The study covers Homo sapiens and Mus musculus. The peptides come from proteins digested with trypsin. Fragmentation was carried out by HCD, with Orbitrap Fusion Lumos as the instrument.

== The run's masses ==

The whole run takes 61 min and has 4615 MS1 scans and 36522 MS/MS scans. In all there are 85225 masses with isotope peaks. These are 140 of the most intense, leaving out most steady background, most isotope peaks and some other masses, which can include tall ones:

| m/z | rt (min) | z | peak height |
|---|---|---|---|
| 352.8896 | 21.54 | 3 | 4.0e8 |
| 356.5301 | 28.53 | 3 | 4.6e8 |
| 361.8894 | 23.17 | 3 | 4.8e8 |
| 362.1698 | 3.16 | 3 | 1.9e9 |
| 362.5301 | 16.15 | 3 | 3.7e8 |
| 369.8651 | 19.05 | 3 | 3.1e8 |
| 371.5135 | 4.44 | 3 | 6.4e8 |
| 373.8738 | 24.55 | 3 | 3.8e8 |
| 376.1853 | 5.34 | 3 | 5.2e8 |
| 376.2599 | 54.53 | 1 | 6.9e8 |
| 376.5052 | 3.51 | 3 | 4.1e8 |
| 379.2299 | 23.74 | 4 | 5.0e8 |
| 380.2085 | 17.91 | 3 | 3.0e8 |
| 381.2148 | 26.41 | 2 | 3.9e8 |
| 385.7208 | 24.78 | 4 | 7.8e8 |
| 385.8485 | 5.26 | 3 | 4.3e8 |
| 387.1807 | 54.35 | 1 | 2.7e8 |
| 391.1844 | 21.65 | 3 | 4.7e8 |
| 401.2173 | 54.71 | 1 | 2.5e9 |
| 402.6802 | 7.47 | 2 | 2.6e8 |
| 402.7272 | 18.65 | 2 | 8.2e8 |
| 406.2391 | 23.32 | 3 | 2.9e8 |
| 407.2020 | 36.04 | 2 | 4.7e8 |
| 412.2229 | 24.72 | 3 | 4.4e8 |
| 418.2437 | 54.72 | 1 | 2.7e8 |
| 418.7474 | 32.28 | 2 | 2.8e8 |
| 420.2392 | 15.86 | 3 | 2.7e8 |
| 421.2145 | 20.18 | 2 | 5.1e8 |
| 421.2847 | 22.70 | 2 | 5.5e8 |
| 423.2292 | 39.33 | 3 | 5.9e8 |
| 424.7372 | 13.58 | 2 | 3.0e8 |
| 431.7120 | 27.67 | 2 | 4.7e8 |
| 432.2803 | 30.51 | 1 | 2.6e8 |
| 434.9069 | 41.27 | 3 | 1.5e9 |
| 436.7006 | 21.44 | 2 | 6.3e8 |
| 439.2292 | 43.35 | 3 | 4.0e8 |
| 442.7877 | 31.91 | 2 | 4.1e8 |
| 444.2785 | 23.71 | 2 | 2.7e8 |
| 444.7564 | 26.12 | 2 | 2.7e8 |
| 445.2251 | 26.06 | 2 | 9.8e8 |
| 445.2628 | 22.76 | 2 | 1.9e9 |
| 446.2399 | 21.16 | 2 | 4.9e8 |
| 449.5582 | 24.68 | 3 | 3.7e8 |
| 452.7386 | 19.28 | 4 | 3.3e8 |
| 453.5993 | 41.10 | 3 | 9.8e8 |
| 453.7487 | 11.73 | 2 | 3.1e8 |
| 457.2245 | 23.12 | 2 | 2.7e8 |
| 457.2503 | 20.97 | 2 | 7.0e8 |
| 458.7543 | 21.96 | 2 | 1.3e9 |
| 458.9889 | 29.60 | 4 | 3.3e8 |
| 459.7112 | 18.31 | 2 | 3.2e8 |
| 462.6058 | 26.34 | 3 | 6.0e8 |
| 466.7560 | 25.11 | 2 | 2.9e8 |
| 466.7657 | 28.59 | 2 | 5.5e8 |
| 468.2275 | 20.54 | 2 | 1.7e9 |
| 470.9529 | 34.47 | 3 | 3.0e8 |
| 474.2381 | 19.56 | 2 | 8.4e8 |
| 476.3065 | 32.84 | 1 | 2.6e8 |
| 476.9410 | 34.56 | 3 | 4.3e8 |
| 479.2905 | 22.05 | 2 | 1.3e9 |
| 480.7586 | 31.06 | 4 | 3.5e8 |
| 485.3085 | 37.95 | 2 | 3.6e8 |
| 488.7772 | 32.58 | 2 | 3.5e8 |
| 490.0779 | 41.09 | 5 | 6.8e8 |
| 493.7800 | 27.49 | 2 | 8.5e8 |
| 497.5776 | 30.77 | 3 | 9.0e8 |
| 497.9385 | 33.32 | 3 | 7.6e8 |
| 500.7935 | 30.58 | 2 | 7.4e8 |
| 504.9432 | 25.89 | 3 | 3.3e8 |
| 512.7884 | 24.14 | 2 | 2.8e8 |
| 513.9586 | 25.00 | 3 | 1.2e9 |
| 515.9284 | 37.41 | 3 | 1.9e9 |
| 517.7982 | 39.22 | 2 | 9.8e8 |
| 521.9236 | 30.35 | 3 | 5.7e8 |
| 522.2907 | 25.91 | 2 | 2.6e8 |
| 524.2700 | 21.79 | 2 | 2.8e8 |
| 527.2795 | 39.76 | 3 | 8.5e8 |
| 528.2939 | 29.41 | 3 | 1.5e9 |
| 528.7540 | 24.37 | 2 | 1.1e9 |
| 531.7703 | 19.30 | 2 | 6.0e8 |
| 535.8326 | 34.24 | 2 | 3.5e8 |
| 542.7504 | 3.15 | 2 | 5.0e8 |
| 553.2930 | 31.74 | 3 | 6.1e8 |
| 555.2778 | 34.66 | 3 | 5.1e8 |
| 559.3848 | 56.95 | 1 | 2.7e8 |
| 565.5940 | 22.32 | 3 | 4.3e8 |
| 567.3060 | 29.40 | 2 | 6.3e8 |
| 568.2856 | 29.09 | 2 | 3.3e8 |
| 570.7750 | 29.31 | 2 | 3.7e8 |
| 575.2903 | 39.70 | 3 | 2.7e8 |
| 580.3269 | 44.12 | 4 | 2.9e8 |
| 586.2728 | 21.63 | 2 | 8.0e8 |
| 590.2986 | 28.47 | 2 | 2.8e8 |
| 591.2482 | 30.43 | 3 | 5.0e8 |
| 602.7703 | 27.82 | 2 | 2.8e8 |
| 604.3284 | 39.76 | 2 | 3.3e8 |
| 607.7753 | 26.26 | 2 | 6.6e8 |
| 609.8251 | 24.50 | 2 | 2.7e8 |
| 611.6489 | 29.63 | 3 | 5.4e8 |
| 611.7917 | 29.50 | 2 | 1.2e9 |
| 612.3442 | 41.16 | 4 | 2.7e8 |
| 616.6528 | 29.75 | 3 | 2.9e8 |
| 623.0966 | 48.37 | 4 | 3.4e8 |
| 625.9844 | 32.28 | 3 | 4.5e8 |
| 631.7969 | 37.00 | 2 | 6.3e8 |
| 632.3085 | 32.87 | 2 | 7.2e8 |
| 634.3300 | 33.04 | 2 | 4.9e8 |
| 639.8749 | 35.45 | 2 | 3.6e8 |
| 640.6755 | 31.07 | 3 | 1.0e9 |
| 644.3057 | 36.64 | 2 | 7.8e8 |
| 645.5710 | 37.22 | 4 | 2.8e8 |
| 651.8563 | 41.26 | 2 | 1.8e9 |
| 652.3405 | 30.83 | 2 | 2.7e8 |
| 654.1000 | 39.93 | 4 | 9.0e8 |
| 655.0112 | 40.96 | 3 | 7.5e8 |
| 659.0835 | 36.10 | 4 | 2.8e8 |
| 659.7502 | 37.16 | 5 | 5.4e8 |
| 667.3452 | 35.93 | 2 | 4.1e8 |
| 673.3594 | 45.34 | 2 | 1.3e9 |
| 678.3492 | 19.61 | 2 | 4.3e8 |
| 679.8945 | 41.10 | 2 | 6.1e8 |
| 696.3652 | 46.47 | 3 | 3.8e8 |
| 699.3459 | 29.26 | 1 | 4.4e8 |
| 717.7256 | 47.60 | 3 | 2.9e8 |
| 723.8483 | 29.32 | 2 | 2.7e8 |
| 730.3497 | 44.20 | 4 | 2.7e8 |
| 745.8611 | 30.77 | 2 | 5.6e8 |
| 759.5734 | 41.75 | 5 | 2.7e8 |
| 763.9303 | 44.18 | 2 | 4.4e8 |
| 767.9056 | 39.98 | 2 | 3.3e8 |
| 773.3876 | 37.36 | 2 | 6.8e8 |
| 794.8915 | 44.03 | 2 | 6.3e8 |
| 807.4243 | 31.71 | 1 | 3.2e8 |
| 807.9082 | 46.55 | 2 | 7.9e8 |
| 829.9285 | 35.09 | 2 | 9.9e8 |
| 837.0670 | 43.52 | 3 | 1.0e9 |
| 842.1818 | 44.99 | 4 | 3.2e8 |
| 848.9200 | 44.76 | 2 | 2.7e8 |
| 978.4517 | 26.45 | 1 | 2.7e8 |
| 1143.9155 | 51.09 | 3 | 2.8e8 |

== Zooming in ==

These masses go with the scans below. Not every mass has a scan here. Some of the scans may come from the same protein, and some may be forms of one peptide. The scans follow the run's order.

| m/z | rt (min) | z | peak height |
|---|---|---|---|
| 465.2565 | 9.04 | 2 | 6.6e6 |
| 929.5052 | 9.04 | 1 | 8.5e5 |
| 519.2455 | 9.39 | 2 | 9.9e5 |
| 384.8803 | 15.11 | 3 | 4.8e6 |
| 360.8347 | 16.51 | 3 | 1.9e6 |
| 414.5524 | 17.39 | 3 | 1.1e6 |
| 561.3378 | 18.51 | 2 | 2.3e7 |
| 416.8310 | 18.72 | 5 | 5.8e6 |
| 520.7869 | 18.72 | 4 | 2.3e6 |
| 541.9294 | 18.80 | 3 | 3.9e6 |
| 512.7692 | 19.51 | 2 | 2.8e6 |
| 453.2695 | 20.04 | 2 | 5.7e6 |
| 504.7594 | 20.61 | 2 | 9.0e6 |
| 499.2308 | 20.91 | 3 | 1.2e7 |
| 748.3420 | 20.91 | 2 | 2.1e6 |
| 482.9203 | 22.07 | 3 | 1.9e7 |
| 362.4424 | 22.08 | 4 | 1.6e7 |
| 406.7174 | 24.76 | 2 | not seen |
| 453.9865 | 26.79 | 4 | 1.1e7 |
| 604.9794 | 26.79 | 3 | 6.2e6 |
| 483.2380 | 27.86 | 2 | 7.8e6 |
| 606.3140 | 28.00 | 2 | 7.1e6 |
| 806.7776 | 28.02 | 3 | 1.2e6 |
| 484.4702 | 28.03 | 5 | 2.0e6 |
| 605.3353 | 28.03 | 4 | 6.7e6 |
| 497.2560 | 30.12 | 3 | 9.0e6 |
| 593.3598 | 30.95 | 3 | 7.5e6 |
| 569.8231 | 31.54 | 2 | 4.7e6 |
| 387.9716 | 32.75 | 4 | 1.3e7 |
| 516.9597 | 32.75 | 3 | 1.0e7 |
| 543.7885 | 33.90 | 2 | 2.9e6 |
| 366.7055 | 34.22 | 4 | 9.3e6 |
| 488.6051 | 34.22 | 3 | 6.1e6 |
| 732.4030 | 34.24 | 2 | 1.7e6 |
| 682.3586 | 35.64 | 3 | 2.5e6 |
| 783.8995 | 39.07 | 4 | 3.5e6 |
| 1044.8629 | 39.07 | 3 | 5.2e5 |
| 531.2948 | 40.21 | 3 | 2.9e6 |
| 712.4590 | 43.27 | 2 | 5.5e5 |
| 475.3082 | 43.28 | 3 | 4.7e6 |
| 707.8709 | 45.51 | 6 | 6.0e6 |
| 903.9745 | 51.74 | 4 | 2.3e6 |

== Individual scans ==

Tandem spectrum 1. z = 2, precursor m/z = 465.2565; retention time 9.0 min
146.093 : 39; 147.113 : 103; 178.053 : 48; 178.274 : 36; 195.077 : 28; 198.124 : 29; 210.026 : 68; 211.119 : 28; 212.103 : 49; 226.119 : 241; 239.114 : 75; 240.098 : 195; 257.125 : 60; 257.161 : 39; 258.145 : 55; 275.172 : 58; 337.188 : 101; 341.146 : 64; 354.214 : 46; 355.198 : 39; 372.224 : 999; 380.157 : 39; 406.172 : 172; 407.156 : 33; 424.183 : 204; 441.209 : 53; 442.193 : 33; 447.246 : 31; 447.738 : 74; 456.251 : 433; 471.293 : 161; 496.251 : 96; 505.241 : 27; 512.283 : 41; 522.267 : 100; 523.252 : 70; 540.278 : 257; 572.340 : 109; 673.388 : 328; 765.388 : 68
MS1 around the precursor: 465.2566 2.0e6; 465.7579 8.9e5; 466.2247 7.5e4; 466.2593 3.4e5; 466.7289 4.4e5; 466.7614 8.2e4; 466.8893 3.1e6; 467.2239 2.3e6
Call: QQTTVPQK - near certain
Source protein: Polymerase delta-interacting protein 3 (POLDIP3, Q9BY77)
Labelled peaks: 147.113 -> y1 | 275.172 -> y2 | 372.224 -> y3 | 471.293 -> y4 | 572.340 -> y5 | 673.388 -> y6 | 257.125 -> b2 | 257.161 -> y2-H2O | 258.145 -> y2-NH3 | 354.214 -> y3-H2O | 355.198 -> y3-NH3 | 239.114 -> b2-H2O | 240.098 -> b2-NH3 | 341.146 -> b3-NH3 | 441.209 -> b4-H2O | 442.193 -> b4-NH3 | 540.278 -> b5-H2O | 765.388 -> b7-H2O | 456.251 -> precursor-H2O++ | 198.124 -> PQ-CO internal | 226.119 -> PQ internal

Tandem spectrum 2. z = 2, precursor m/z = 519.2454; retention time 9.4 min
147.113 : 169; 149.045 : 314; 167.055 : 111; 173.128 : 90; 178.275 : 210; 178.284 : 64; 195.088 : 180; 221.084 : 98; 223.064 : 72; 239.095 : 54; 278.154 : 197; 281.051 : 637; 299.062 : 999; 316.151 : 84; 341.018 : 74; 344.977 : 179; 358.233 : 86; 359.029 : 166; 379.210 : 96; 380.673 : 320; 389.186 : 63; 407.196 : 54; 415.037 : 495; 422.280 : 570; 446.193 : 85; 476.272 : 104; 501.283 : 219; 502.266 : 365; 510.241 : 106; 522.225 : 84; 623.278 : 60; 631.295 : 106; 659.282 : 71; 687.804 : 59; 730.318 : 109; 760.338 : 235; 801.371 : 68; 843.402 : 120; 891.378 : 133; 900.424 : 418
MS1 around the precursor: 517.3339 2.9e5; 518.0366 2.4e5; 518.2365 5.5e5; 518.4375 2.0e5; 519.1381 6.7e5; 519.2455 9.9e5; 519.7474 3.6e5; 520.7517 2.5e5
Call: HGLAHDEMK - near certain
Source protein: Thyroid hormone receptor-associated protein 3 (THRAP3, Q9Y2W1)
Labelled peaks: 147.113 -> y1 | 278.154 -> y2 | 407.196 -> y3 | 522.225 -> y4 | 659.282 -> y5 | 730.318 -> y6 | 843.402 -> y7 | 900.424 -> y8 | 195.088 -> b2 | 379.210 -> b4 | 631.295 -> b6 | 316.151 -> b6++ | 760.338 -> b7 | 380.673 -> b7++ | 891.378 -> b8 | 446.193 -> b8++ | 389.186 -> y3-H2O | 510.241 -> precursor-H2O++

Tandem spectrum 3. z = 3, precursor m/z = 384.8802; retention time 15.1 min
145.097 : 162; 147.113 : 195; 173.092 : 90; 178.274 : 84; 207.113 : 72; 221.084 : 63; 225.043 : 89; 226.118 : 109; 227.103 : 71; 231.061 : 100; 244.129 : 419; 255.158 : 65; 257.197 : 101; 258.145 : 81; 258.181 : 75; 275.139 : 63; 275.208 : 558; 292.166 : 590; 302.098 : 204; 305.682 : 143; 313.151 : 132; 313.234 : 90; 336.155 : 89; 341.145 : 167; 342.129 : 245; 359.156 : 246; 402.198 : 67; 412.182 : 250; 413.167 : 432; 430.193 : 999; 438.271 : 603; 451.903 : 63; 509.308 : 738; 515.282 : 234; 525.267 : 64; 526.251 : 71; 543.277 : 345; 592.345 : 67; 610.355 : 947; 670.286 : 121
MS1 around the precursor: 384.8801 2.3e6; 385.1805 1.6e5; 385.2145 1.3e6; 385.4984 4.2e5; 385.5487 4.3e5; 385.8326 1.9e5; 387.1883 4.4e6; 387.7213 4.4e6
Call: KDDAITAYKK - near certain
Source protein: Polymerase delta-interacting protein 3 (POLDIP3, Q9BY77)
Labelled peaks: 147.113 -> y1 | 275.208 -> y2 | 438.271 -> y3 | 509.308 -> y4 | 255.158 -> y4++ | 610.355 -> y5 | 305.682 -> y5++ | 244.129 -> b2 | 359.156 -> b3 | 430.193 -> b4 | 543.277 -> b5 | 257.197 -> y2-H2O | 258.181 -> y2-NH3 | 592.345 -> y5-H2O | 226.118 -> b2-H2O | 227.103 -> b2-NH3 | 341.145 -> b3-H2O | 342.129 -> b3-NH3 | 412.182 -> b4-H2O | 413.167 -> b4-NH3 | 525.267 -> b5-H2O | 526.251 -> b5-NH3 | 402.198 -> a4 | 515.282 -> a5 | 145.097 -> TA-CO internal | 173.092 -> TA internal | 231.061 -> DD internal | 292.166 -> YK internal | 302.098 -> DDA internal | 336.155 -> TAY internal

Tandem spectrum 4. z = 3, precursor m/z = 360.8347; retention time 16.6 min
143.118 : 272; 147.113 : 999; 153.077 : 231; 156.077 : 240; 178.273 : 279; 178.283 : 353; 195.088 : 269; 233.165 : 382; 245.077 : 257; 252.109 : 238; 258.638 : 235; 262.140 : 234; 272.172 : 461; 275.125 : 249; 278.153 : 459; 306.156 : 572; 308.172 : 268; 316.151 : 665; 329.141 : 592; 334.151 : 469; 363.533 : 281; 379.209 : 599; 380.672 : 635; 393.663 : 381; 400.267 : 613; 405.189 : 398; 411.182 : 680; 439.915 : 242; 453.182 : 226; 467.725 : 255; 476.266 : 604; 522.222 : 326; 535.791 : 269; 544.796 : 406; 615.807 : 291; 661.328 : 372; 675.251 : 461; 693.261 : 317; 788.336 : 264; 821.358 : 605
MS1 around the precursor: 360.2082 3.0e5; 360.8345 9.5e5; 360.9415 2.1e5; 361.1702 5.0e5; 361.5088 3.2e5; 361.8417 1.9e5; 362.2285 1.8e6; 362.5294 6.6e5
Call: no confident match

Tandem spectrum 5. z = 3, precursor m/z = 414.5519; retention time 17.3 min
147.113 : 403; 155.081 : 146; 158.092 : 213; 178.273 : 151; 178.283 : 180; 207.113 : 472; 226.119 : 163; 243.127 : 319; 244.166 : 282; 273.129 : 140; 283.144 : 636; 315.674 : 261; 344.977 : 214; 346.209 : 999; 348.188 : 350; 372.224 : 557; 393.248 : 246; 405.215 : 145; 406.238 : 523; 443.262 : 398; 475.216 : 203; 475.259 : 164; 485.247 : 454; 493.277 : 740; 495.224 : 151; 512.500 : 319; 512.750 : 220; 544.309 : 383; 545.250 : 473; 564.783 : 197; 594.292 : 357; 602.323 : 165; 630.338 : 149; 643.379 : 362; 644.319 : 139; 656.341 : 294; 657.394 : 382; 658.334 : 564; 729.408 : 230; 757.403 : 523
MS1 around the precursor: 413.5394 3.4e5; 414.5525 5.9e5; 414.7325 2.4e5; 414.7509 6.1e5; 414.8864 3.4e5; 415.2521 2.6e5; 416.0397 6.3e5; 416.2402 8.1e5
Call: LC[Carbamidomethyl]RDLVHSNK - near certain
Source protein: Thyroid hormone receptor-associated protein 3 (THRAP3, Q9Y2W1)
Labelled peaks: 147.113 -> y1 | 348.188 -> y3 | 485.247 -> y4 | 243.127 -> y4++ | 564.783 -> y9++ | 545.250 -> b4 | 273.129 -> b4++ | 658.334 -> b5 | 757.403 -> b6 | 630.338 -> a5 | 729.408 -> a6

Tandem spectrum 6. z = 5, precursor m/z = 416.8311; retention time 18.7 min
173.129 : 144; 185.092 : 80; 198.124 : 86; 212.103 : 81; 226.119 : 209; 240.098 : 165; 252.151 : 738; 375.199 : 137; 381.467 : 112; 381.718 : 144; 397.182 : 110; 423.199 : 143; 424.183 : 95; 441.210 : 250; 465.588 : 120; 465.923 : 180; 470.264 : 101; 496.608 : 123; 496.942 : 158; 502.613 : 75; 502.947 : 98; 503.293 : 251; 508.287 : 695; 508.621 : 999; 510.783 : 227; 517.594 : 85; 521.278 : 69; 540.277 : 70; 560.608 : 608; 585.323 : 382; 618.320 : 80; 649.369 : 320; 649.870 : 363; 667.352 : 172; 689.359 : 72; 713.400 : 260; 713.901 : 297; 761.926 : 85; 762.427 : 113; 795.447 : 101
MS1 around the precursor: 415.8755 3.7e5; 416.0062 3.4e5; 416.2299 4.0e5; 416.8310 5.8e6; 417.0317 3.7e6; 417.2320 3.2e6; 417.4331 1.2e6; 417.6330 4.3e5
Call: QQTTVPQKPRQVADAREK - very likely
Source protein: Polymerase delta-interacting protein 3 (POLDIP3, Q9BY77)
Labelled peaks: 503.293 -> y4 | 252.151 -> y4++ | 618.320 -> y5 | 689.359 -> y6 | 585.323 -> y10++ | 649.369 -> y11++ | 713.400 -> y12++ | 761.926 -> y13++ | 508.287 -> y13+++ | 240.098 -> b2-NH3 | 441.210 -> b4-H2O | 540.277 -> b5-H2O | 667.352 -> PRQVAD internal | 508.621 -> y13+++ 13C | 649.870 -> y11++ 13C | 713.901 -> y12++ 13C | 762.427 -> y13++ 13C

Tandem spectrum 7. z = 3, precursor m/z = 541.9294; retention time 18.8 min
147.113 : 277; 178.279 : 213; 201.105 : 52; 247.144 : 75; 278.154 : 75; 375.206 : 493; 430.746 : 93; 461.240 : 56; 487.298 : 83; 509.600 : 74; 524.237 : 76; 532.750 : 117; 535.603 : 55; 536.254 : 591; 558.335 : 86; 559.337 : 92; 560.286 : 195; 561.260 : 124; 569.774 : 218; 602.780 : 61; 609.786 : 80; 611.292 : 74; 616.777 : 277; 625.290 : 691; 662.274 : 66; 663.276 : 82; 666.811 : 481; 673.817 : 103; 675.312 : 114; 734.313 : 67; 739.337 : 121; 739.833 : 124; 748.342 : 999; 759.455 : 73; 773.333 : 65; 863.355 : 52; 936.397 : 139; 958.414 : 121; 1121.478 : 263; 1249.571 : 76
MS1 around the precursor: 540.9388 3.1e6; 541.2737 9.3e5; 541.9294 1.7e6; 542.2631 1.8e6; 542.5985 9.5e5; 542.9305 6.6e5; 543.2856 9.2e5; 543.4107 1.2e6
Call: KYNNRC[Carbamidomethyl]LDGQPMK - near certain
Source protein: Polymerase delta-interacting protein 3 (POLDIP3, Q9BY77)
Labelled peaks: 147.113 -> y1 | 278.154 -> y2 | 375.206 -> y3 | 560.286 -> y5 | 675.312 -> y6 | 609.786 -> y10++ | 666.811 -> y11++ | 748.342 -> y12++ | 532.750 -> b8++ | 561.260 -> b9++ | 1249.571 -> b10 | 625.290 -> b10++ | 673.817 -> b11++ | 739.337 -> b12++ | 739.833 -> y12-NH3++ | 524.237 -> b8-NH3++ | 616.777 -> b10-NH3++ | 536.254 -> precursor-NH3+++

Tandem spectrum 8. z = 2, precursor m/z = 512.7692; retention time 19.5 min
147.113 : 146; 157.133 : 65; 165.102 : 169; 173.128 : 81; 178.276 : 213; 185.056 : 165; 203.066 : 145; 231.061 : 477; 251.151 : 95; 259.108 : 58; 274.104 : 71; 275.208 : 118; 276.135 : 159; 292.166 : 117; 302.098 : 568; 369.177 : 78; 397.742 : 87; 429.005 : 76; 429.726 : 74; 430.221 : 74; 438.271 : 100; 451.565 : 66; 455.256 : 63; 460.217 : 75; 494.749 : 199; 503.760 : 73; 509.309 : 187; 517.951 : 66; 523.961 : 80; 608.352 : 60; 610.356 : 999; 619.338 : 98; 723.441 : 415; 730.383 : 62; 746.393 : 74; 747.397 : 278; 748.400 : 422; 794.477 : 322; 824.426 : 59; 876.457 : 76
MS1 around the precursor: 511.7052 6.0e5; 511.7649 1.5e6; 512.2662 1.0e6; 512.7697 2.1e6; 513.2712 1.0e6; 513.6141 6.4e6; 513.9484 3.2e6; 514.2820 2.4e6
Against scan 3, this peptide measures about 128.09 Da lighter. Shared peaks include scan 3's y1, y2, y3, y4 and y5. Shifted by that mass: that scan's b3 to 231.061 (b2 here), b4 to 302.098 (b3 here).
Call: DDAITAYKK - near certain
Source protein: Polymerase delta-interacting protein 3 (POLDIP3, Q9BY77)
Labelled peaks: 147.113 -> y1 | 275.208 -> y2 | 438.271 -> y3 | 509.309 -> y4 | 610.356 -> y5 | 723.441 -> y6 | 794.477 -> y7 | 397.742 -> y7++ | 455.256 -> y8++ | 231.061 -> b2 | 302.098 -> b3 | 203.066 -> a2 | 274.104 -> a3 | 503.760 -> precursor-H2O++ | 292.166 -> YK internal

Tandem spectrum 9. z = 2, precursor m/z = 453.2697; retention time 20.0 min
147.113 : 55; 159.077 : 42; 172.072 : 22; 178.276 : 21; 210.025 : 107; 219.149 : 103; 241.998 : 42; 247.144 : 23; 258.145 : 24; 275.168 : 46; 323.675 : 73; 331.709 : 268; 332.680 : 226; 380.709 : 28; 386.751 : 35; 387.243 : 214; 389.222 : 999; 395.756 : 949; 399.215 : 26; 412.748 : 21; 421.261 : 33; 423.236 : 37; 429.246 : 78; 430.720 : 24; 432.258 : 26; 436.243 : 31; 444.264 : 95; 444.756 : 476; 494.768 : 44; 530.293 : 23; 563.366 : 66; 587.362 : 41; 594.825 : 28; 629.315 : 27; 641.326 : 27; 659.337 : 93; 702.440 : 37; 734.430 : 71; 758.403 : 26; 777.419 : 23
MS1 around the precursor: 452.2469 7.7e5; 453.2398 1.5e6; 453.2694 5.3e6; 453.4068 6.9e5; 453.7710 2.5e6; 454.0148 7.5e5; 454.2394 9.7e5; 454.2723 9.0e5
Call: DARFRIK - very likely
Source protein: Polymerase delta-interacting protein 3 (POLDIP3, Q9BY77)
Labelled peaks: 147.113 -> y1 | 563.366 -> y4 | 395.756 -> y6++ | 323.675 -> b5++ | 702.440 -> y5-NH3 | 387.243 -> y6-NH3++ | 629.315 -> b5-NH3 | 159.077 -> a2 | 444.264 -> precursor-H2O++ | 444.756 -> precursor-NH3++

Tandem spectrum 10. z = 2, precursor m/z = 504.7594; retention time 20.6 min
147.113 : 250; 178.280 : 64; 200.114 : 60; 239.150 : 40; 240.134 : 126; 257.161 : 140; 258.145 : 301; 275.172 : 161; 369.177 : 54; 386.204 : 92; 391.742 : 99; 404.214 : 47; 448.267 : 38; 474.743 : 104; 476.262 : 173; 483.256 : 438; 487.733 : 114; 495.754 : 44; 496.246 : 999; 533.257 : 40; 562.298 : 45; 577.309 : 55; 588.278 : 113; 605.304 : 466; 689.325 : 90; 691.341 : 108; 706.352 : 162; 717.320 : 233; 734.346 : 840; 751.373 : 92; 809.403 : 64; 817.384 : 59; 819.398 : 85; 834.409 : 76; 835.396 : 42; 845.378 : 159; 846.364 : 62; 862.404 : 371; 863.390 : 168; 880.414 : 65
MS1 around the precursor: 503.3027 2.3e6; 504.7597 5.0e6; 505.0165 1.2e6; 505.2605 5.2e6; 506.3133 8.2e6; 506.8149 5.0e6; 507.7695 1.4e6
Call: [Carbamyl]-RYLEEQK - very likely
Source protein: Thyroid hormone receptor-associated protein 3 (THRAP3, Q9Y2W1)
Labelled peaks: 147.113 -> y1 | 275.172 -> y2 | 404.214 -> y3 | 533.257 -> y4 | 809.403 -> y6 | 200.114 -> b1 | 476.262 -> b3 | 605.304 -> b4 | 734.346 -> b5 | 862.404 -> b6 | 257.161 -> y2-H2O | 258.145 -> y2-NH3 | 386.204 -> y3-H2O | 588.278 -> b4-NH3 | 717.320 -> b5-NH3 | 845.378 -> b6-NH3 | 448.267 -> a3 | 577.309 -> a4 | 706.352 -> a5 | 834.409 -> a6 | 495.754 -> precursor-H2O++ | 496.246 -> precursor-NH3++

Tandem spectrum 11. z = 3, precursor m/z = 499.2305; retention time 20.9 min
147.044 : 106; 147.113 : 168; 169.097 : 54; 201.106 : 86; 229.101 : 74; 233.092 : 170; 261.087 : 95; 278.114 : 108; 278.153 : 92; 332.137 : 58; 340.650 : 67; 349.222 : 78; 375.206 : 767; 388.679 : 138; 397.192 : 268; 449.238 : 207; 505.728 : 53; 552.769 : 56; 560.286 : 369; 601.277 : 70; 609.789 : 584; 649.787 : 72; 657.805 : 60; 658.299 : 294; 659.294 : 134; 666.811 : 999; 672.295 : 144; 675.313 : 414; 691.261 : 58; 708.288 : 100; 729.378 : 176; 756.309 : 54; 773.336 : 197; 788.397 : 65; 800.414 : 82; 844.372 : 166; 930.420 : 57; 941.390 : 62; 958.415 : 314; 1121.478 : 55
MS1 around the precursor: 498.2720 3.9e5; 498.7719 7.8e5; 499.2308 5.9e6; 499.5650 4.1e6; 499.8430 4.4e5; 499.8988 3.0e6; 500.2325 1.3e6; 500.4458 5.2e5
Relative to scan 7, this peptide measures about 128.10 Da lighter. Recurring here: scan 7's y1, y2, y3, y5, y6, y10++ and y11++. Shifted by that mass: scan 7's b10 to 1121.478 (b9 here).
Call: YNNRC[Carbamidomethyl]LDGQPMK - near certain
Source protein: Polymerase delta-interacting protein 3 (POLDIP3, Q9BY77)
Labelled peaks: 147.113 -> y1 | 278.153 -> y2 | 375.206 -> y3 | 560.286 -> y5 | 675.313 -> y6 | 788.397 -> y7 | 552.769 -> y9++ | 609.789 -> y10++ | 666.811 -> y11++ | 278.114 -> b2 | 708.288 -> b5 | 1121.478 -> b9 | 930.420 -> y8-H2O | 601.277 -> y10-NH3++ | 657.805 -> y11-H2O++ | 261.087 -> b2-NH3 | 691.261 -> b5-NH3 | 201.106 -> PM-CO internal | 229.101 -> PM internal

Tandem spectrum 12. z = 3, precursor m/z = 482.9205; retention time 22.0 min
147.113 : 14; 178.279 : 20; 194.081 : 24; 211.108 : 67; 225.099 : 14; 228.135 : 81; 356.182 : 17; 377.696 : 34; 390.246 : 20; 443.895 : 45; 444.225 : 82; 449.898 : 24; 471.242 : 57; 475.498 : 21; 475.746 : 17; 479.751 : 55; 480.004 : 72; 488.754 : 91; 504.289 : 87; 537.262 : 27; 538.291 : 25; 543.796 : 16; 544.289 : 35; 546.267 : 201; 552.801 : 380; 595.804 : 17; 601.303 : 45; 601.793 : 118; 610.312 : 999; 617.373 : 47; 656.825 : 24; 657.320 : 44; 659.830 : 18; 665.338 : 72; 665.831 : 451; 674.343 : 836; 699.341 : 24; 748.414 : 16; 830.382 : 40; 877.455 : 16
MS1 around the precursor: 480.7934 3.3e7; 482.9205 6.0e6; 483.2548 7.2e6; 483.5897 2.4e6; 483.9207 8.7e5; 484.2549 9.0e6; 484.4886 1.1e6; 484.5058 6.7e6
Call: VQDAREMLNSRK - near certain
Source protein: Polymerase delta-interacting protein 3 (POLDIP3, Q9BY77)
Labelled peaks: 147.113 -> y1 | 390.246 -> y3 | 504.289 -> y4 | 617.373 -> y5 | 748.414 -> y6 | 877.455 -> y7 | 552.801 -> y9++ | 610.312 -> y10++ | 674.343 -> y11++ | 449.898 -> y11+++ | 228.135 -> b2 | 699.341 -> b6 | 830.382 -> b7 | 543.796 -> y9-H2O++ | 544.289 -> y9-NH3++ | 665.338 -> y11-H2O++ | 665.831 -> y11-NH3++ | 211.108 -> b2-NH3

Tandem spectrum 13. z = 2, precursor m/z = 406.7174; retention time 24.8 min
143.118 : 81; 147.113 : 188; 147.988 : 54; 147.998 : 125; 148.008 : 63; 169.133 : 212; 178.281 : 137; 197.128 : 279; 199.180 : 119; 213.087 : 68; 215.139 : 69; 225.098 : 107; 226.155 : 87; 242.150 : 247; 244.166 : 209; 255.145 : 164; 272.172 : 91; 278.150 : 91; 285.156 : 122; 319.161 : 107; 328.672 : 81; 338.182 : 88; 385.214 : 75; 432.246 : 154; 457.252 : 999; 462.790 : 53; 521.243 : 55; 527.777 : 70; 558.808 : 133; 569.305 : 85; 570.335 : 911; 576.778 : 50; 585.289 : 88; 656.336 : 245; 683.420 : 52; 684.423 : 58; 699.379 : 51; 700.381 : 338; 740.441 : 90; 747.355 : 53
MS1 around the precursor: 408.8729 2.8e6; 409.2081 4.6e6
Call: [Carbamyl]-LSHIGDK - toss-up / [Carbamyl]-LSHLGDK - toss-up
Mass alone cannot separate the I and L versions.
Source protein: Rapamycin-insensitive companion of mTOR (RICTOR, Q6R327) (or a close relative)
Labelled peaks, taking the likeliest candidate: 147.113 -> y1 | 319.161 -> y3 | 432.246 -> y4 | 569.305 -> y5 | 285.156 -> y5++ | 656.336 -> y6 | 328.672 -> y6++

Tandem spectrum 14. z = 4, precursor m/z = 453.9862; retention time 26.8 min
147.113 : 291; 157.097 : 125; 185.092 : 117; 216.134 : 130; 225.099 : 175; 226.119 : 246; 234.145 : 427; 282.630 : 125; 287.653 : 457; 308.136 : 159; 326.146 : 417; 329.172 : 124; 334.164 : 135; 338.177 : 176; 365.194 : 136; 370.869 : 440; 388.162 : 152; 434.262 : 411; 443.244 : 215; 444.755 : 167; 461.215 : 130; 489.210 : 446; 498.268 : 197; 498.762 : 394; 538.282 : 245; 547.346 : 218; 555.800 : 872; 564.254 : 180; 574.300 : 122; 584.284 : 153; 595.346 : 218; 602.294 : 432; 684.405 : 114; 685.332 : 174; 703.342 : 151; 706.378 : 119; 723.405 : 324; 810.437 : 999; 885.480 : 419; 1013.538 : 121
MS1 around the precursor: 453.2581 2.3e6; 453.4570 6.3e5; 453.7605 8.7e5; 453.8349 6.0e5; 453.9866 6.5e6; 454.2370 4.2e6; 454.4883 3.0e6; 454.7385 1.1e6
Call: TSHYLTPQSNHLSLSK - near certain
Source protein: Rapamycin-insensitive companion of mTOR (RICTOR, Q6R327)
Labelled peaks: 147.113 -> y1 | 234.145 -> y2 | 434.262 -> y4 | 547.346 -> y5 | 684.405 -> y6 | 885.480 -> y8 | 443.244 -> y8++ | 1013.538 -> y9 | 555.800 -> y10++ | 370.869 -> y10+++ | 326.146 -> b3 | 489.210 -> b4 | 602.294 -> b5 | 703.342 -> b6 | 216.134 -> y2-H2O | 498.268 -> y9-H2O++ | 498.762 -> y9-NH3++ | 308.136 -> b3-H2O | 584.284 -> b5-H2O | 685.332 -> b6-H2O | 461.215 -> a4 | 574.300 -> a5 | 225.099 -> SH internal | 226.119 -> PQ internal | 365.194 -> NHL internal | 388.162 -> SHY internal | 564.254 -> PQSNH internal

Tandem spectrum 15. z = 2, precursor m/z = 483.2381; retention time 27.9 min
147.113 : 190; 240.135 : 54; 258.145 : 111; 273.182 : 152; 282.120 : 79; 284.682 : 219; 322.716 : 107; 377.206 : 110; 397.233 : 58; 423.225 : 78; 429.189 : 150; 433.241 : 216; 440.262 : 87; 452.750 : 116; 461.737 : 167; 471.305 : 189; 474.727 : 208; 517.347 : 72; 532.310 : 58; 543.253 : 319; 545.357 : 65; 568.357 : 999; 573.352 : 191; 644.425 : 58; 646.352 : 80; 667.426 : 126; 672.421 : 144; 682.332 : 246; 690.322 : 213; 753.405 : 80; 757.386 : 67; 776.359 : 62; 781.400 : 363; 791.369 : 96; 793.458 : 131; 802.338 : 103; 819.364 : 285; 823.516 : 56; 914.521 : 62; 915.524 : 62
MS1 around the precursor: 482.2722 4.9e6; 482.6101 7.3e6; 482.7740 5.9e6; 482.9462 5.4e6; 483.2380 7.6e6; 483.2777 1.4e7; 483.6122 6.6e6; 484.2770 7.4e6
Call: [Carbamyl]-LRDDFEK - likely
Source protein: Thyroid hormone receptor-associated protein 3 (THRAP3, Q9Y2W1), if the peptide is right
Labelled peaks: 147.113 -> y1 | 423.225 -> y3 | 543.253 -> b4 | 690.322 -> b5 | 819.364 -> b6 | 258.145 -> y2-H2O | 791.369 -> y6-H2O | 802.338 -> b6-NH3 | 474.727 -> precursor-NH3++

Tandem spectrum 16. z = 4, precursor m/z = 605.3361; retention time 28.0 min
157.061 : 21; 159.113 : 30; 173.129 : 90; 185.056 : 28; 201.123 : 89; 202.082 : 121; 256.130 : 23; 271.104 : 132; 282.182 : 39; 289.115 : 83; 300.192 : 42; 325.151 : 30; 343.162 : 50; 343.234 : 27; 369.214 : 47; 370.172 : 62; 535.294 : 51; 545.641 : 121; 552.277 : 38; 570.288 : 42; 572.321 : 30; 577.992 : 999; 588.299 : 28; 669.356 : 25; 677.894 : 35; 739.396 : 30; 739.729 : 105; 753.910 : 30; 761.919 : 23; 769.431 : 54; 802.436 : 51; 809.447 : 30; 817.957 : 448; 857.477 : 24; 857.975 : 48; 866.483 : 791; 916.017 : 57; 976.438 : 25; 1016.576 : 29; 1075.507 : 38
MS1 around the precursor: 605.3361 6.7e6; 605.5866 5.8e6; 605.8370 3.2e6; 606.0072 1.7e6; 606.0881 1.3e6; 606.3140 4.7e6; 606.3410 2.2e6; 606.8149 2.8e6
Call: SNSVSLVPPGSSHTLPRRAQSLK - very likely
Source protein: Rapamycin-insensitive companion of mTOR (RICTOR, Q6R327)
Labelled peaks: 769.431 -> y14++ | 817.957 -> y15++ | 545.641 -> y15+++ | 866.483 -> y16++ | 577.992 -> y16+++ | 916.017 -> y17++ | 202.082 -> b2 | 289.115 -> b3 | 588.299 -> b6 | 809.447 -> y15-NH3++ | 857.477 -> y16-H2O++ | 857.975 -> y16-NH3++ | 185.056 -> b2-NH3 | 271.104 -> b3-H2O | 370.172 -> b4-H2O | 570.288 -> b6-H2O | 669.356 -> b7-H2O | 173.129 -> SL-CO internal | 201.123 -> SL internal | 282.182 -> VSL-H2O internal | 300.192 -> VSL internal

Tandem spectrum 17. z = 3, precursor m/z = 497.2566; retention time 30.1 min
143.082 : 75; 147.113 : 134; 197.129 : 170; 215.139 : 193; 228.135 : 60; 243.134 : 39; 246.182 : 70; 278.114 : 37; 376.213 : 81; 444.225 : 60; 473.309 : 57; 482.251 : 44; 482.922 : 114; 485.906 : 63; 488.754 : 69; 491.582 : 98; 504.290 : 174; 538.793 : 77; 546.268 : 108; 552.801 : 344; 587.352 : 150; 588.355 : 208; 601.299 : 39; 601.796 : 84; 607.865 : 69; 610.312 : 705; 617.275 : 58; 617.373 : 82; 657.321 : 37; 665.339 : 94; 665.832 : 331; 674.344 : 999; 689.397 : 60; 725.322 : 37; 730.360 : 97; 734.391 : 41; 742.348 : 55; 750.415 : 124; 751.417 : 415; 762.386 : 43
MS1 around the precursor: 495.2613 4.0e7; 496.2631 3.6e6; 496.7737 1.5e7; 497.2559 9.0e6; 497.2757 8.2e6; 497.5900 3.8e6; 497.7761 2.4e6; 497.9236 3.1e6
Against scan 12, this peptide measures about 43.01 Da heavier. The peaks in common include scan 12's y1, y4, y5, y9++, y10++ and y11++. Shifted by that mass: that scan's b6 to 742.348.
Call: [Carbamyl]-VQDAREMLNSRK - very likely
Source protein: Polymerase delta-interacting protein 3 (POLDIP3, Q9BY77)
Labelled peaks: 147.113 -> y1 | 504.290 -> y4 | 617.373 -> y5 | 552.801 -> y9++ | 610.312 -> y10++ | 674.344 -> y11++ | 143.082 -> b1 | 742.348 -> b6 | 601.796 -> y10-NH3++ | 665.339 -> y11-H2O++ | 665.832 -> y11-NH3++ | 725.322 -> b6-NH3 | 491.582 -> precursor-NH3+++ | 228.135 -> LN internal

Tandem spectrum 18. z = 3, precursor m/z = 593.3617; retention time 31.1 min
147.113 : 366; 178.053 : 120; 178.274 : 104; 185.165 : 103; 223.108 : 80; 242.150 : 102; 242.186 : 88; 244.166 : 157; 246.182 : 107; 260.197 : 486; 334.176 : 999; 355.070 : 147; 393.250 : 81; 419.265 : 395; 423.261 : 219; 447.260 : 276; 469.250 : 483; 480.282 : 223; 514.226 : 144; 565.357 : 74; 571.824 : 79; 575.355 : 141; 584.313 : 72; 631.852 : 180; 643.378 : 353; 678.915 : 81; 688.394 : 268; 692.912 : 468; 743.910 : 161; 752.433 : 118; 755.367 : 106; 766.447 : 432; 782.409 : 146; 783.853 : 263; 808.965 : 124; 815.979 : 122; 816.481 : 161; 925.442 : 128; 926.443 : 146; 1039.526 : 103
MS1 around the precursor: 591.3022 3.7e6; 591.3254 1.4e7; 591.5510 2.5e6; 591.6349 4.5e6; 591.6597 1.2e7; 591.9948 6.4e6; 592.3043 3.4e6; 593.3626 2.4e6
Call: RARLVHPGVAEVVFVK isolated at M+1 - long shot
Source protein: Polymerase delta-interacting protein 3 (POLDIP3, Q9BY77), if the peptide is right
Labelled peaks: 147.113 -> y1 | 246.182 -> y2 | 393.250 -> y3 | 643.378 -> b12++ | 692.912 -> b13++ | 766.447 -> b14++ | 815.979 -> b15++ | 816.481 -> b15++ 13C

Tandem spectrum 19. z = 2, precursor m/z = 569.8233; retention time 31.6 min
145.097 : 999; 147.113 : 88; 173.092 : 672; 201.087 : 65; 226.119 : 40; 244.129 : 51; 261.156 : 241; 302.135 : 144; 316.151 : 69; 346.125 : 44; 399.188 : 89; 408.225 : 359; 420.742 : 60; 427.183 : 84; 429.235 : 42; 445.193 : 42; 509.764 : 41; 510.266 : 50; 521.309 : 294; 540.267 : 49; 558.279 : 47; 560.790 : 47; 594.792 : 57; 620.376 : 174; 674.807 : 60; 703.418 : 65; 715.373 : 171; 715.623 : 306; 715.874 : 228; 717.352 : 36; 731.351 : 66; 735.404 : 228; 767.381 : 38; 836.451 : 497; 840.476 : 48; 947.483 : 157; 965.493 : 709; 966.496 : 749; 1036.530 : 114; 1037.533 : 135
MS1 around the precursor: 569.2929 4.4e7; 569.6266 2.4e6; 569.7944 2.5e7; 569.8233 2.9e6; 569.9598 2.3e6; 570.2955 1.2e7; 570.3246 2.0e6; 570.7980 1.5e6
Call: ANLHALIQMK - toss-up
Source protein: Rapamycin-insensitive companion of mTOR (RICTOR, Q6R327), if the peptide is right
Labelled peaks: 147.113 -> y1 | 703.418 -> y6 | 840.476 -> y7 | 420.742 -> y7++

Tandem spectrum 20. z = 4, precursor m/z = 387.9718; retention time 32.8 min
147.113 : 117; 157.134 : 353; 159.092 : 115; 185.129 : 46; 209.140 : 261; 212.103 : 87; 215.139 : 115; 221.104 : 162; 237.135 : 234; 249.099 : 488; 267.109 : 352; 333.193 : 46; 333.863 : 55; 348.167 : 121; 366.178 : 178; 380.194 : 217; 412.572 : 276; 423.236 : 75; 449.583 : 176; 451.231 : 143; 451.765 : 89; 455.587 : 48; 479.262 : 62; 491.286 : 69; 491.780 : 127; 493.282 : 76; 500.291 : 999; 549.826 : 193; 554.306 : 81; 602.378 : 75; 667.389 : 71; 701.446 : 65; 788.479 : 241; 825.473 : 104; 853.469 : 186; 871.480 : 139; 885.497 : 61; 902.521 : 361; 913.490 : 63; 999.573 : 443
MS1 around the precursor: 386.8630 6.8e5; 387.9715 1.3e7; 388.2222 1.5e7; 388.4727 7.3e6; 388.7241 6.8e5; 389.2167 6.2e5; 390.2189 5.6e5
Call: ALEHVPNSVRLWK - near certain
Source protein: Pre-mRNA-processing factor 6 (PRPF6, O94906)
Labelled peaks: 147.113 -> y1 | 333.193 -> y2 | 602.378 -> y4 | 701.446 -> y5 | 788.479 -> y6 | 902.521 -> y7 | 451.765 -> y7++ | 999.573 -> y8 | 500.291 -> y8++ | 333.863 -> y8+++ | 549.826 -> y9++ | 412.572 -> y10+++ | 455.587 -> y11+++ | 493.282 -> y12+++ | 185.129 -> b2 | 451.231 -> b4 | 885.497 -> y7-NH3 | 491.286 -> y8-H2O++ | 491.780 -> y8-NH3++ | 157.134 -> a2 | 423.236 -> a4 | 209.140 -> HV-CO internal | 212.103 -> PN internal | 237.135 -> HV internal | 249.099 -> EH-H2O internal | 267.109 -> EH internal | 348.167 -> EHV-H2O internal | 366.178 -> EHV internal | 380.194 -> LEH internal | 479.262 -> LEHV internal | 554.306 -> PNSVR internal | 667.389 -> PNSVRL internal | 159.092 -> Imm-W

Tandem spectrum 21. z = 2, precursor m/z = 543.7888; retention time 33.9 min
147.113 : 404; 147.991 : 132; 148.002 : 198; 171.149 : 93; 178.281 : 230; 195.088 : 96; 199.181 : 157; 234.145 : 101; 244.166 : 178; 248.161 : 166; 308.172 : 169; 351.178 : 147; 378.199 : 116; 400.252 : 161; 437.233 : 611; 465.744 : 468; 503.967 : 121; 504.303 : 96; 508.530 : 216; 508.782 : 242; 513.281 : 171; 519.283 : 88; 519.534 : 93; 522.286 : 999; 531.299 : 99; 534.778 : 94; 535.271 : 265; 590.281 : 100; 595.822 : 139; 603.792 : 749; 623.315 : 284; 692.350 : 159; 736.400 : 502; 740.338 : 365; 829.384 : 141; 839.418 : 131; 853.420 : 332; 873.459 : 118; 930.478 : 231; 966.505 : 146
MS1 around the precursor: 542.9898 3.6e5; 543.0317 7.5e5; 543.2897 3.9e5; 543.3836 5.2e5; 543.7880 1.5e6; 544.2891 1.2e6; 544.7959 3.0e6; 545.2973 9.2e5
Call: [Carbamyl]-LGHLNNFTK - very likely
Source protein: Rapamycin-insensitive companion of mTOR (RICTOR, Q6R327)
Labelled peaks: 147.113 -> y1 | 248.161 -> y2 | 623.315 -> y5 | 736.400 -> y6 | 873.459 -> y7 | 437.233 -> y7++ | 930.478 -> y8 | 465.744 -> y8++ | 351.178 -> b3 | 692.350 -> b6 | 839.418 -> b7 | 378.199 -> y3-NH3 | 534.778 -> precursor-H2O++ | 535.271 -> precursor-NH3++ | 308.172 -> GHL internal

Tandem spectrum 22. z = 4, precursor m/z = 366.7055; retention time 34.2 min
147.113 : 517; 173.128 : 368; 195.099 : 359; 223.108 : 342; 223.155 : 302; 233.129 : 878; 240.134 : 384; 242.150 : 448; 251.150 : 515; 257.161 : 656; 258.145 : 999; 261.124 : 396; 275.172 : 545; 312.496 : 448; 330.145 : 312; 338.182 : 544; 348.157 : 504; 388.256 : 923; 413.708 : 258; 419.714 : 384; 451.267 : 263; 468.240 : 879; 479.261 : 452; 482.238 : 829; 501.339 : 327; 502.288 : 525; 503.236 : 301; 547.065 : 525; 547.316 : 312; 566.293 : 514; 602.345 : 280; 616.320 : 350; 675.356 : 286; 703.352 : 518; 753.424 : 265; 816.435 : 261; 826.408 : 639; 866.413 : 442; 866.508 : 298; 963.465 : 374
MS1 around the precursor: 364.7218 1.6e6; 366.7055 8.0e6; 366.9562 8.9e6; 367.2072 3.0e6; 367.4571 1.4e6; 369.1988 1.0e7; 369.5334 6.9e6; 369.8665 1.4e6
Call: PYSLHLDHIIQK - near certain
Source protein: Rapamycin-insensitive companion of mTOR (RICTOR, Q6R327)
Labelled peaks: 147.113 -> y1 | 275.172 -> y2 | 388.256 -> y3 | 501.339 -> y4 | 753.424 -> y6 | 866.508 -> y7 | 502.288 -> y8++ | 602.345 -> y10++ | 261.124 -> b2 | 348.157 -> b3 | 826.408 -> b7 | 413.708 -> b7++ | 963.465 -> b8 | 482.238 -> b8++ | 257.161 -> y2-H2O | 258.145 -> y2-NH3 | 330.145 -> b3-H2O | 233.129 -> a2 | 223.155 -> LH-CO internal | 242.150 -> IQ internal | 251.150 -> LH internal | 338.182 -> SLH internal | 451.267 -> SLHL internal | 479.261 -> LHLD internal | 503.236 -> HLDH internal

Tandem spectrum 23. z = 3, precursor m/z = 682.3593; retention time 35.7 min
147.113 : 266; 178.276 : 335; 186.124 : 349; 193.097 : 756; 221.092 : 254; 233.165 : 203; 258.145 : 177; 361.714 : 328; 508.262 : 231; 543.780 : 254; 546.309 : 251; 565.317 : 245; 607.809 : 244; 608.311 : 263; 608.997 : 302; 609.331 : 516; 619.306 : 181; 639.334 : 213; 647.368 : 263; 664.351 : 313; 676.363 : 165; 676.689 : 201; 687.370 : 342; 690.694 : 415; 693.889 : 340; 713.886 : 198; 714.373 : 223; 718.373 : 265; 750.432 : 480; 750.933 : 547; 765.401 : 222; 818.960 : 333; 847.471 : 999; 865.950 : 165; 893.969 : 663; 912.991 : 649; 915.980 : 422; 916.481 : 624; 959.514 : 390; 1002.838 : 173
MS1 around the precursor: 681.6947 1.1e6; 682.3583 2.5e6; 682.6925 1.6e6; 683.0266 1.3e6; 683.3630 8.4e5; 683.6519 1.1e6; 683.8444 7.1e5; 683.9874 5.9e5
Call: GYMGHLTRVAGALVQNTEK - near certain
Source protein: Serine/threonine-protein phosphatase 6 regulatory subunit 1 (PPP6R1, Q9UPN7)
Labelled peaks: 147.113 -> y1 | 619.306 -> y5 | 718.373 -> y6 | 959.514 -> y9 | 565.317 -> y11++ | 693.889 -> y13++ | 750.432 -> y14++ | 818.960 -> y15++ | 847.471 -> y16++ | 912.991 -> y17++ | 608.997 -> y17+++ | 221.092 -> b2 | 508.262 -> b9++ | 543.780 -> b10++ | 607.809 -> b12++ | 664.351 -> b13++ | 713.886 -> b14++ | 258.145 -> y2-H2O | 193.097 -> a2 | 676.689 -> precursor-NH3+++ | 608.311 -> b12++ 13C | 609.331 -> y17+++ 13C | 750.933 -> y14++ 13C

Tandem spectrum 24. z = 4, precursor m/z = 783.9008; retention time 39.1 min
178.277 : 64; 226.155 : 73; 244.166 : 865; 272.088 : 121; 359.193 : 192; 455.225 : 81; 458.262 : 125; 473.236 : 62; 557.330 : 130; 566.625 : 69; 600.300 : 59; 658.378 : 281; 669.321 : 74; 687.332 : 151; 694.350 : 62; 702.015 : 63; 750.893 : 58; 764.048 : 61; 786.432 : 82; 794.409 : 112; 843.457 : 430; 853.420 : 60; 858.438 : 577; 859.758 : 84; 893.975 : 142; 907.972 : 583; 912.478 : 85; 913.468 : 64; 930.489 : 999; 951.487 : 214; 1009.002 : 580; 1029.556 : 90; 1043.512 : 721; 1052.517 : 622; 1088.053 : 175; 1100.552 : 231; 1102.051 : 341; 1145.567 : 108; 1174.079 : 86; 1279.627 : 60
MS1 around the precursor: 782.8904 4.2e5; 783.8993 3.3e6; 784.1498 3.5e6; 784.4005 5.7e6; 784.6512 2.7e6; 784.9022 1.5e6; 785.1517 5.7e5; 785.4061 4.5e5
Call: IGQARNTLMDMRLSQVSDSVSGQTVVDPK - near certain
Source protein: Pre-mRNA-processing factor 6 (PRPF6, O94906)
Labelled peaks: 244.166 -> y2 | 359.193 -> y3 | 458.262 -> y4 | 557.330 -> y5 | 658.378 -> y6 | 786.432 -> y7 | 843.457 -> y8 | 930.489 -> y9 | 1029.556 -> y10 | 1100.552 -> b10 | 694.350 -> b12++ | 750.893 -> b13++ | 794.409 -> b14++ | 858.438 -> b15++ | 907.972 -> b16++ | 951.487 -> b17++ | 1009.002 -> b18++ | 1052.517 -> b19++ | 702.015 -> b19+++ | 1102.051 -> b20++ | 1145.567 -> b21++ | 764.048 -> b21+++ | 1174.079 -> b22++ | 226.155 -> y2-H2O | 912.478 -> y9-H2O | 913.468 -> y9-NH3 | 1043.512 -> b19-H2O++ | 1279.627 -> b24-H2O++

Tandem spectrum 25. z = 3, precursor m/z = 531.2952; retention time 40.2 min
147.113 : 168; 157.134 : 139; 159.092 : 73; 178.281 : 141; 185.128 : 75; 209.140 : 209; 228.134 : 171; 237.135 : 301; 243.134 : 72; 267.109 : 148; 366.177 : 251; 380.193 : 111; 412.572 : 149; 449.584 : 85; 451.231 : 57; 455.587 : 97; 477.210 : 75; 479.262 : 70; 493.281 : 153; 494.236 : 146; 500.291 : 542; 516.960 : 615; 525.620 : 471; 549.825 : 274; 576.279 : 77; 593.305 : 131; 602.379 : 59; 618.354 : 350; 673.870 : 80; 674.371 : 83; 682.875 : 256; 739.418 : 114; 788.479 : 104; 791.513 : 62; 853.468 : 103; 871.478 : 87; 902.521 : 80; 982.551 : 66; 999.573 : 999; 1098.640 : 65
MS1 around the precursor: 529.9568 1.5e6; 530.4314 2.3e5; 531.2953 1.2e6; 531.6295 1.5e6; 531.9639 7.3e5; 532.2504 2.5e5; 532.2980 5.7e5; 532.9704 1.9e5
Compared with scan 20, the neutral mass is about 43.01 Da heavier. The peaks in common include that scan's y6, y7, y8, y8++, y9++, y10+++, y11+++ and y12+++. Moved by the same mass: scan 20's b2 to 228.134, b4 to 494.236.
Call: [Carbamyl]-ALEHVPNSVRLWK - likely
Source protein: Pre-mRNA-processing factor 6 (PRPF6, O94906), if the peptide is right
Labelled peaks: 147.113 -> y1 | 602.379 -> y4 | 788.479 -> y6 | 902.521 -> y7 | 999.573 -> y8 | 500.291 -> y8++ | 1098.640 -> y9 | 549.825 -> y9++ | 618.354 -> y10++ | 412.572 -> y10+++ | 682.875 -> y11++ | 455.587 -> y11+++ | 739.418 -> y12++ | 493.281 -> y12+++ | 228.134 -> b2 | 494.236 -> b4 | 593.305 -> b5 | 982.551 -> y8-NH3 | 673.870 -> y11-H2O++ | 525.620 -> precursor-NH3+++ | 209.140 -> HV-CO internal | 237.135 -> HV internal | 243.134 -> LE internal | 267.109 -> EH internal | 366.177 -> EHV internal | 380.193 -> LEH internal | 479.262 -> LEHV internal | 159.092 -> Imm-W | 674.371 -> y11-H2O++ 13C

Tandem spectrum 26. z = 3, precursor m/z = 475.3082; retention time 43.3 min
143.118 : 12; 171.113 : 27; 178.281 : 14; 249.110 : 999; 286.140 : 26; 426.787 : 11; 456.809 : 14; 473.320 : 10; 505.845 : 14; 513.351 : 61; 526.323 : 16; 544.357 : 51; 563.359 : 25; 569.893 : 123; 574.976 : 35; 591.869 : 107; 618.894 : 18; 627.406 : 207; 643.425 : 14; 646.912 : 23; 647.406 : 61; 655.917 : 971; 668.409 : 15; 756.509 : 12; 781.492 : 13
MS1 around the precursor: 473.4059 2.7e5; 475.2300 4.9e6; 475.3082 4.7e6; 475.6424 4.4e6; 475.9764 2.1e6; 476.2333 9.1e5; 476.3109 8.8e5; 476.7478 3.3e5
Call: IGDILRLVAGRIK - near certain
Source protein: Pre-mRNA-processing factor 6 (PRPF6, O94906)
Labelled peaks: 473.320 -> y4 | 544.357 -> y5 | 643.425 -> y6 | 756.509 -> y7 | 456.809 -> y8++ | 513.351 -> y9++ | 569.893 -> y10++ | 627.406 -> y11++ | 655.917 -> y12++ | 171.113 -> b2 | 286.140 -> b3 | 668.409 -> b6 | 781.492 -> b7 | 618.894 -> y11-NH3++ | 646.912 -> y12-H2O++ | 647.406 -> y12-NH3++ | 143.118 -> a2

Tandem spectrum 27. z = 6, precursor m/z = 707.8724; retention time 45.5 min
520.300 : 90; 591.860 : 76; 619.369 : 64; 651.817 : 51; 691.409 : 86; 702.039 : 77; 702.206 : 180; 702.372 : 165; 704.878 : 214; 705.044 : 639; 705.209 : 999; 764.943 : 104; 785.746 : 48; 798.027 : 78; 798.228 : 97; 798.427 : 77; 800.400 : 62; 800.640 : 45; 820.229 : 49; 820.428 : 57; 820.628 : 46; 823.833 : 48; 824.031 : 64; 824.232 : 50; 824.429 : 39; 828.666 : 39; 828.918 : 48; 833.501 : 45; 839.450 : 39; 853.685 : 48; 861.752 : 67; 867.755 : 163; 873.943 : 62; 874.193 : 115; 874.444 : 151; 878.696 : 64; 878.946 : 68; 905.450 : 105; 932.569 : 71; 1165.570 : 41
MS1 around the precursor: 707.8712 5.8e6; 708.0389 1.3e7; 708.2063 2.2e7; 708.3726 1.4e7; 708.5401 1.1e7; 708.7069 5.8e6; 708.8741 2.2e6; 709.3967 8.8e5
Call: EQEFRSIFQHIQSAQSQRSPSELFAQHIVTIVHHVK - very likely
Source protein: Thyroid hormone receptor-associated protein 3 (THRAP3, Q9Y2W1)
Labelled peaks: 520.300 -> y4 | 619.369 -> y5 | 833.501 -> y7 | 932.569 -> y8 | 591.860 -> y10++ | 691.409 -> y12++ | 764.943 -> y13++ | 1165.570 -> b9 | 651.817 -> b10++ | 867.755 -> b22+++ | 905.450 -> b23+++ | 704.878 -> precursor-H2O^6 | 705.044 -> precursor-H2O^6 13C | 705.209 -> precursor-H2O^6 13C2

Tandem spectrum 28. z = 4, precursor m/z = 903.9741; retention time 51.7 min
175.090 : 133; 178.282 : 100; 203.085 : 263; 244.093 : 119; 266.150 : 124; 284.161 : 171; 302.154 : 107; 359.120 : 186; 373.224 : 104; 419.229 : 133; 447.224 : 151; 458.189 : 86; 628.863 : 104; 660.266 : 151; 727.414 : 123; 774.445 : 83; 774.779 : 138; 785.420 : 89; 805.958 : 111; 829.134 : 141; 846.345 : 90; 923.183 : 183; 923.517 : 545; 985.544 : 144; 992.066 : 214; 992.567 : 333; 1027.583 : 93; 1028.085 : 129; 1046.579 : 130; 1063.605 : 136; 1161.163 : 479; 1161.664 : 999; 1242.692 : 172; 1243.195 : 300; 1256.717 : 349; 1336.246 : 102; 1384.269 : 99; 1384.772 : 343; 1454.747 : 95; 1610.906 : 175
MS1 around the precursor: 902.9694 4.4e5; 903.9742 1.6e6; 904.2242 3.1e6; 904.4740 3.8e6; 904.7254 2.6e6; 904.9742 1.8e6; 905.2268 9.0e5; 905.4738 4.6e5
Call: MAVDQDWPSVYPVAAPFKPSAVPLPVRMGYPVK - very likely
Source protein: Small ribosomal subunit protein mS35 (MRPS35, P82673)
Labelled peaks: 284.161 -> y7+++ | 1046.579 -> y9 | 1256.717 -> y11 | 628.863 -> y11++ | 1610.906 -> y15 | 805.958 -> y15++ | 992.066 -> y18++ | 1027.583 -> y19++ | 1161.163 -> y22++ | 774.445 -> y22+++ | 1242.692 -> y23++ | 1384.269 -> y26++ | 923.183 -> y26+++ | 203.085 -> b2 | 302.154 -> b3 | 660.266 -> b6 | 846.345 -> b7 | 175.090 -> a2 | 244.093 -> DQ internal | 359.120 -> DQD internal | 373.224 -> PFK internal | 447.224 -> PSVY internal | 458.189 -> VDQD internal | 774.779 -> y22+++ 13C | 923.517 -> y26+++ 13C | 992.567 -> y18++ 13C | 1028.085 -> y19++ 13C | 1161.664 -> y22++ 13C | 1243.195 -> y23++ 13C

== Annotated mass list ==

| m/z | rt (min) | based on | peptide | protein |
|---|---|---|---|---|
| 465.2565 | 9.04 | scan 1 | QQTTVPQK | POLDIP3 |
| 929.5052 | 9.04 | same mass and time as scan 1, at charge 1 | QQTTVPQK | POLDIP3 |
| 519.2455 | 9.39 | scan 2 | HGLAHDEMK | THRAP3 |
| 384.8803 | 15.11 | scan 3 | KDDAITAYKK | POLDIP3 |
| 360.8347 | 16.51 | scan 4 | unlabelled | - |
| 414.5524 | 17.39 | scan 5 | LC[Carbamidomethyl]RDLVHSNK | THRAP3 |
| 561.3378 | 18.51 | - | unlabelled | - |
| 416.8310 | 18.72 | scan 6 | QQTTVPQKPRQVADAREK | POLDIP3 |
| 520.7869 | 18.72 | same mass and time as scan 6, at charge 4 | QQTTVPQKPRQVADAREK | POLDIP3 |
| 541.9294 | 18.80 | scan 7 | KYNNRC[Carbamidomethyl]LDGQPMK | POLDIP3 |
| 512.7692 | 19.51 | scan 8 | DDAITAYKK | POLDIP3 |
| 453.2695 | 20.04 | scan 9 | DARFRIK | POLDIP3 |
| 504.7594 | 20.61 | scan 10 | [Carbamyl]-RYLEEQK | THRAP3 |
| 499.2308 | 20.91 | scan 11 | YNNRC[Carbamidomethyl]LDGQPMK | POLDIP3 |
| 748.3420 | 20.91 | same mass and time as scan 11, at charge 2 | YNNRC[Carbamidomethyl]LDGQPMK | POLDIP3 |
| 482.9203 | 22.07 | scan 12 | VQDAREMLNSRK | POLDIP3 |
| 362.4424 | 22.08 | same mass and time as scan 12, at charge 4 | VQDAREMLNSRK | POLDIP3 |
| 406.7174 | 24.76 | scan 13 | [Carbamyl]-LSHIGDK (I or L uncertain) | RICTOR (or a close relative) |
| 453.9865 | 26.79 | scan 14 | TSHYLTPQSNHLSLSK | RICTOR |
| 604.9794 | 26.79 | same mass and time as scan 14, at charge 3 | TSHYLTPQSNHLSLSK | RICTOR |
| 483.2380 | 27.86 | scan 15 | [Carbamyl]-LRDDFEK (uncertain) | THRAP3, if the peptide is right |
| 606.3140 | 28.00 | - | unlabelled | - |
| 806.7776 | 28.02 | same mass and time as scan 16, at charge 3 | SNSVSLVPPGSSHTLPRRAQSLK | RICTOR |
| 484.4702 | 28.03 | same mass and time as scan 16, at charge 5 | SNSVSLVPPGSSHTLPRRAQSLK | RICTOR |
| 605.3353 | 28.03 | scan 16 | SNSVSLVPPGSSHTLPRRAQSLK | RICTOR |
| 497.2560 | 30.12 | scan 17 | [Carbamyl]-VQDAREMLNSRK | POLDIP3 |
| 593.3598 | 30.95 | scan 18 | RARLVHPGVAEVVFVK isolated at M+1 (only a guess) | POLDIP3, if the peptide is right |
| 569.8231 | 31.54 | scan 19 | ANLHALIQMK (only a guess) | RICTOR, if the peptide is right |
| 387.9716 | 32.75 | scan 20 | ALEHVPNSVRLWK | PRPF6 |
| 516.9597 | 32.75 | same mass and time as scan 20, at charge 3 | ALEHVPNSVRLWK | PRPF6 |
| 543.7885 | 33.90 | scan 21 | [Carbamyl]-LGHLNNFTK | RICTOR |
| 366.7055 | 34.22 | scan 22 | PYSLHLDHIIQK | RICTOR |
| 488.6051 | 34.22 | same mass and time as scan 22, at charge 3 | PYSLHLDHIIQK | RICTOR |
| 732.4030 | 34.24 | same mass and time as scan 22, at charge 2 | PYSLHLDHIIQK | RICTOR |
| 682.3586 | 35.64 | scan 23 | GYMGHLTRVAGALVQNTEK | PPP6R1 |
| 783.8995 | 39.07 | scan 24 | IGQARNTLMDMRLSQVSDSVSGQTVVDPK | PRPF6 |
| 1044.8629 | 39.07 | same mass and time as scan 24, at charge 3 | IGQARNTLMDMRLSQVSDSVSGQTVVDPK | PRPF6 |
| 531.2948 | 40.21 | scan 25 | [Carbamyl]-ALEHVPNSVRLWK (uncertain) | PRPF6, if the peptide is right |
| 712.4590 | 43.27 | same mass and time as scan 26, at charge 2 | IGDILRLVAGRIK | PRPF6 |
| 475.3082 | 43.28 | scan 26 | IGDILRLVAGRIK | PRPF6 |
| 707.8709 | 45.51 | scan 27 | EQEFRSIFQHIQSAQSQRSPSELFAQHIVTIVHHVK | THRAP3 |
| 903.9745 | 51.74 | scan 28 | MAVDQDWPSVYPVAAPFKPSAVPLPVRMGYPVK | MRPS35 |

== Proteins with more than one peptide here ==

- Scans 1, 3, 6, 7, 8, 9, 11, 12 and 17: 8 peptides of Polymerase delta-interacting protein 3 (POLDIP3, Q9BY77). These scans cover residues 82-88, 91-120 and 324-345 of its 421 residues. Scan 18 may belong here too.
- Scans 2, 5, 10 and 27: 4 peptides of Thyroid hormone receptor-associated protein 3 (THRAP3, Q9Y2W1). These scans cover residues 347-353, 593-602, 604-639 and 689-697 of its 955 residues. Scan 15 may belong here too.
- Scans 13, 14, 16, 21 and 22: 5 peptides of Rapamycin-insensitive companion of mTOR (RICTOR, Q6R327). These scans cover residues 57-65, 489-500, 794-800 and 1266-1304 of its 1708 residues. 1 of the peptides could also come from a close relative. Scan 19 may belong here too.
- Scans 20, 24 and 26: 3 peptides of Pre-mRNA-processing factor 6 (PRPF6, O94906). These scans cover residues 243-271, 396-408 and 926-938 of its 941 residues. Scan 25 may belong here too.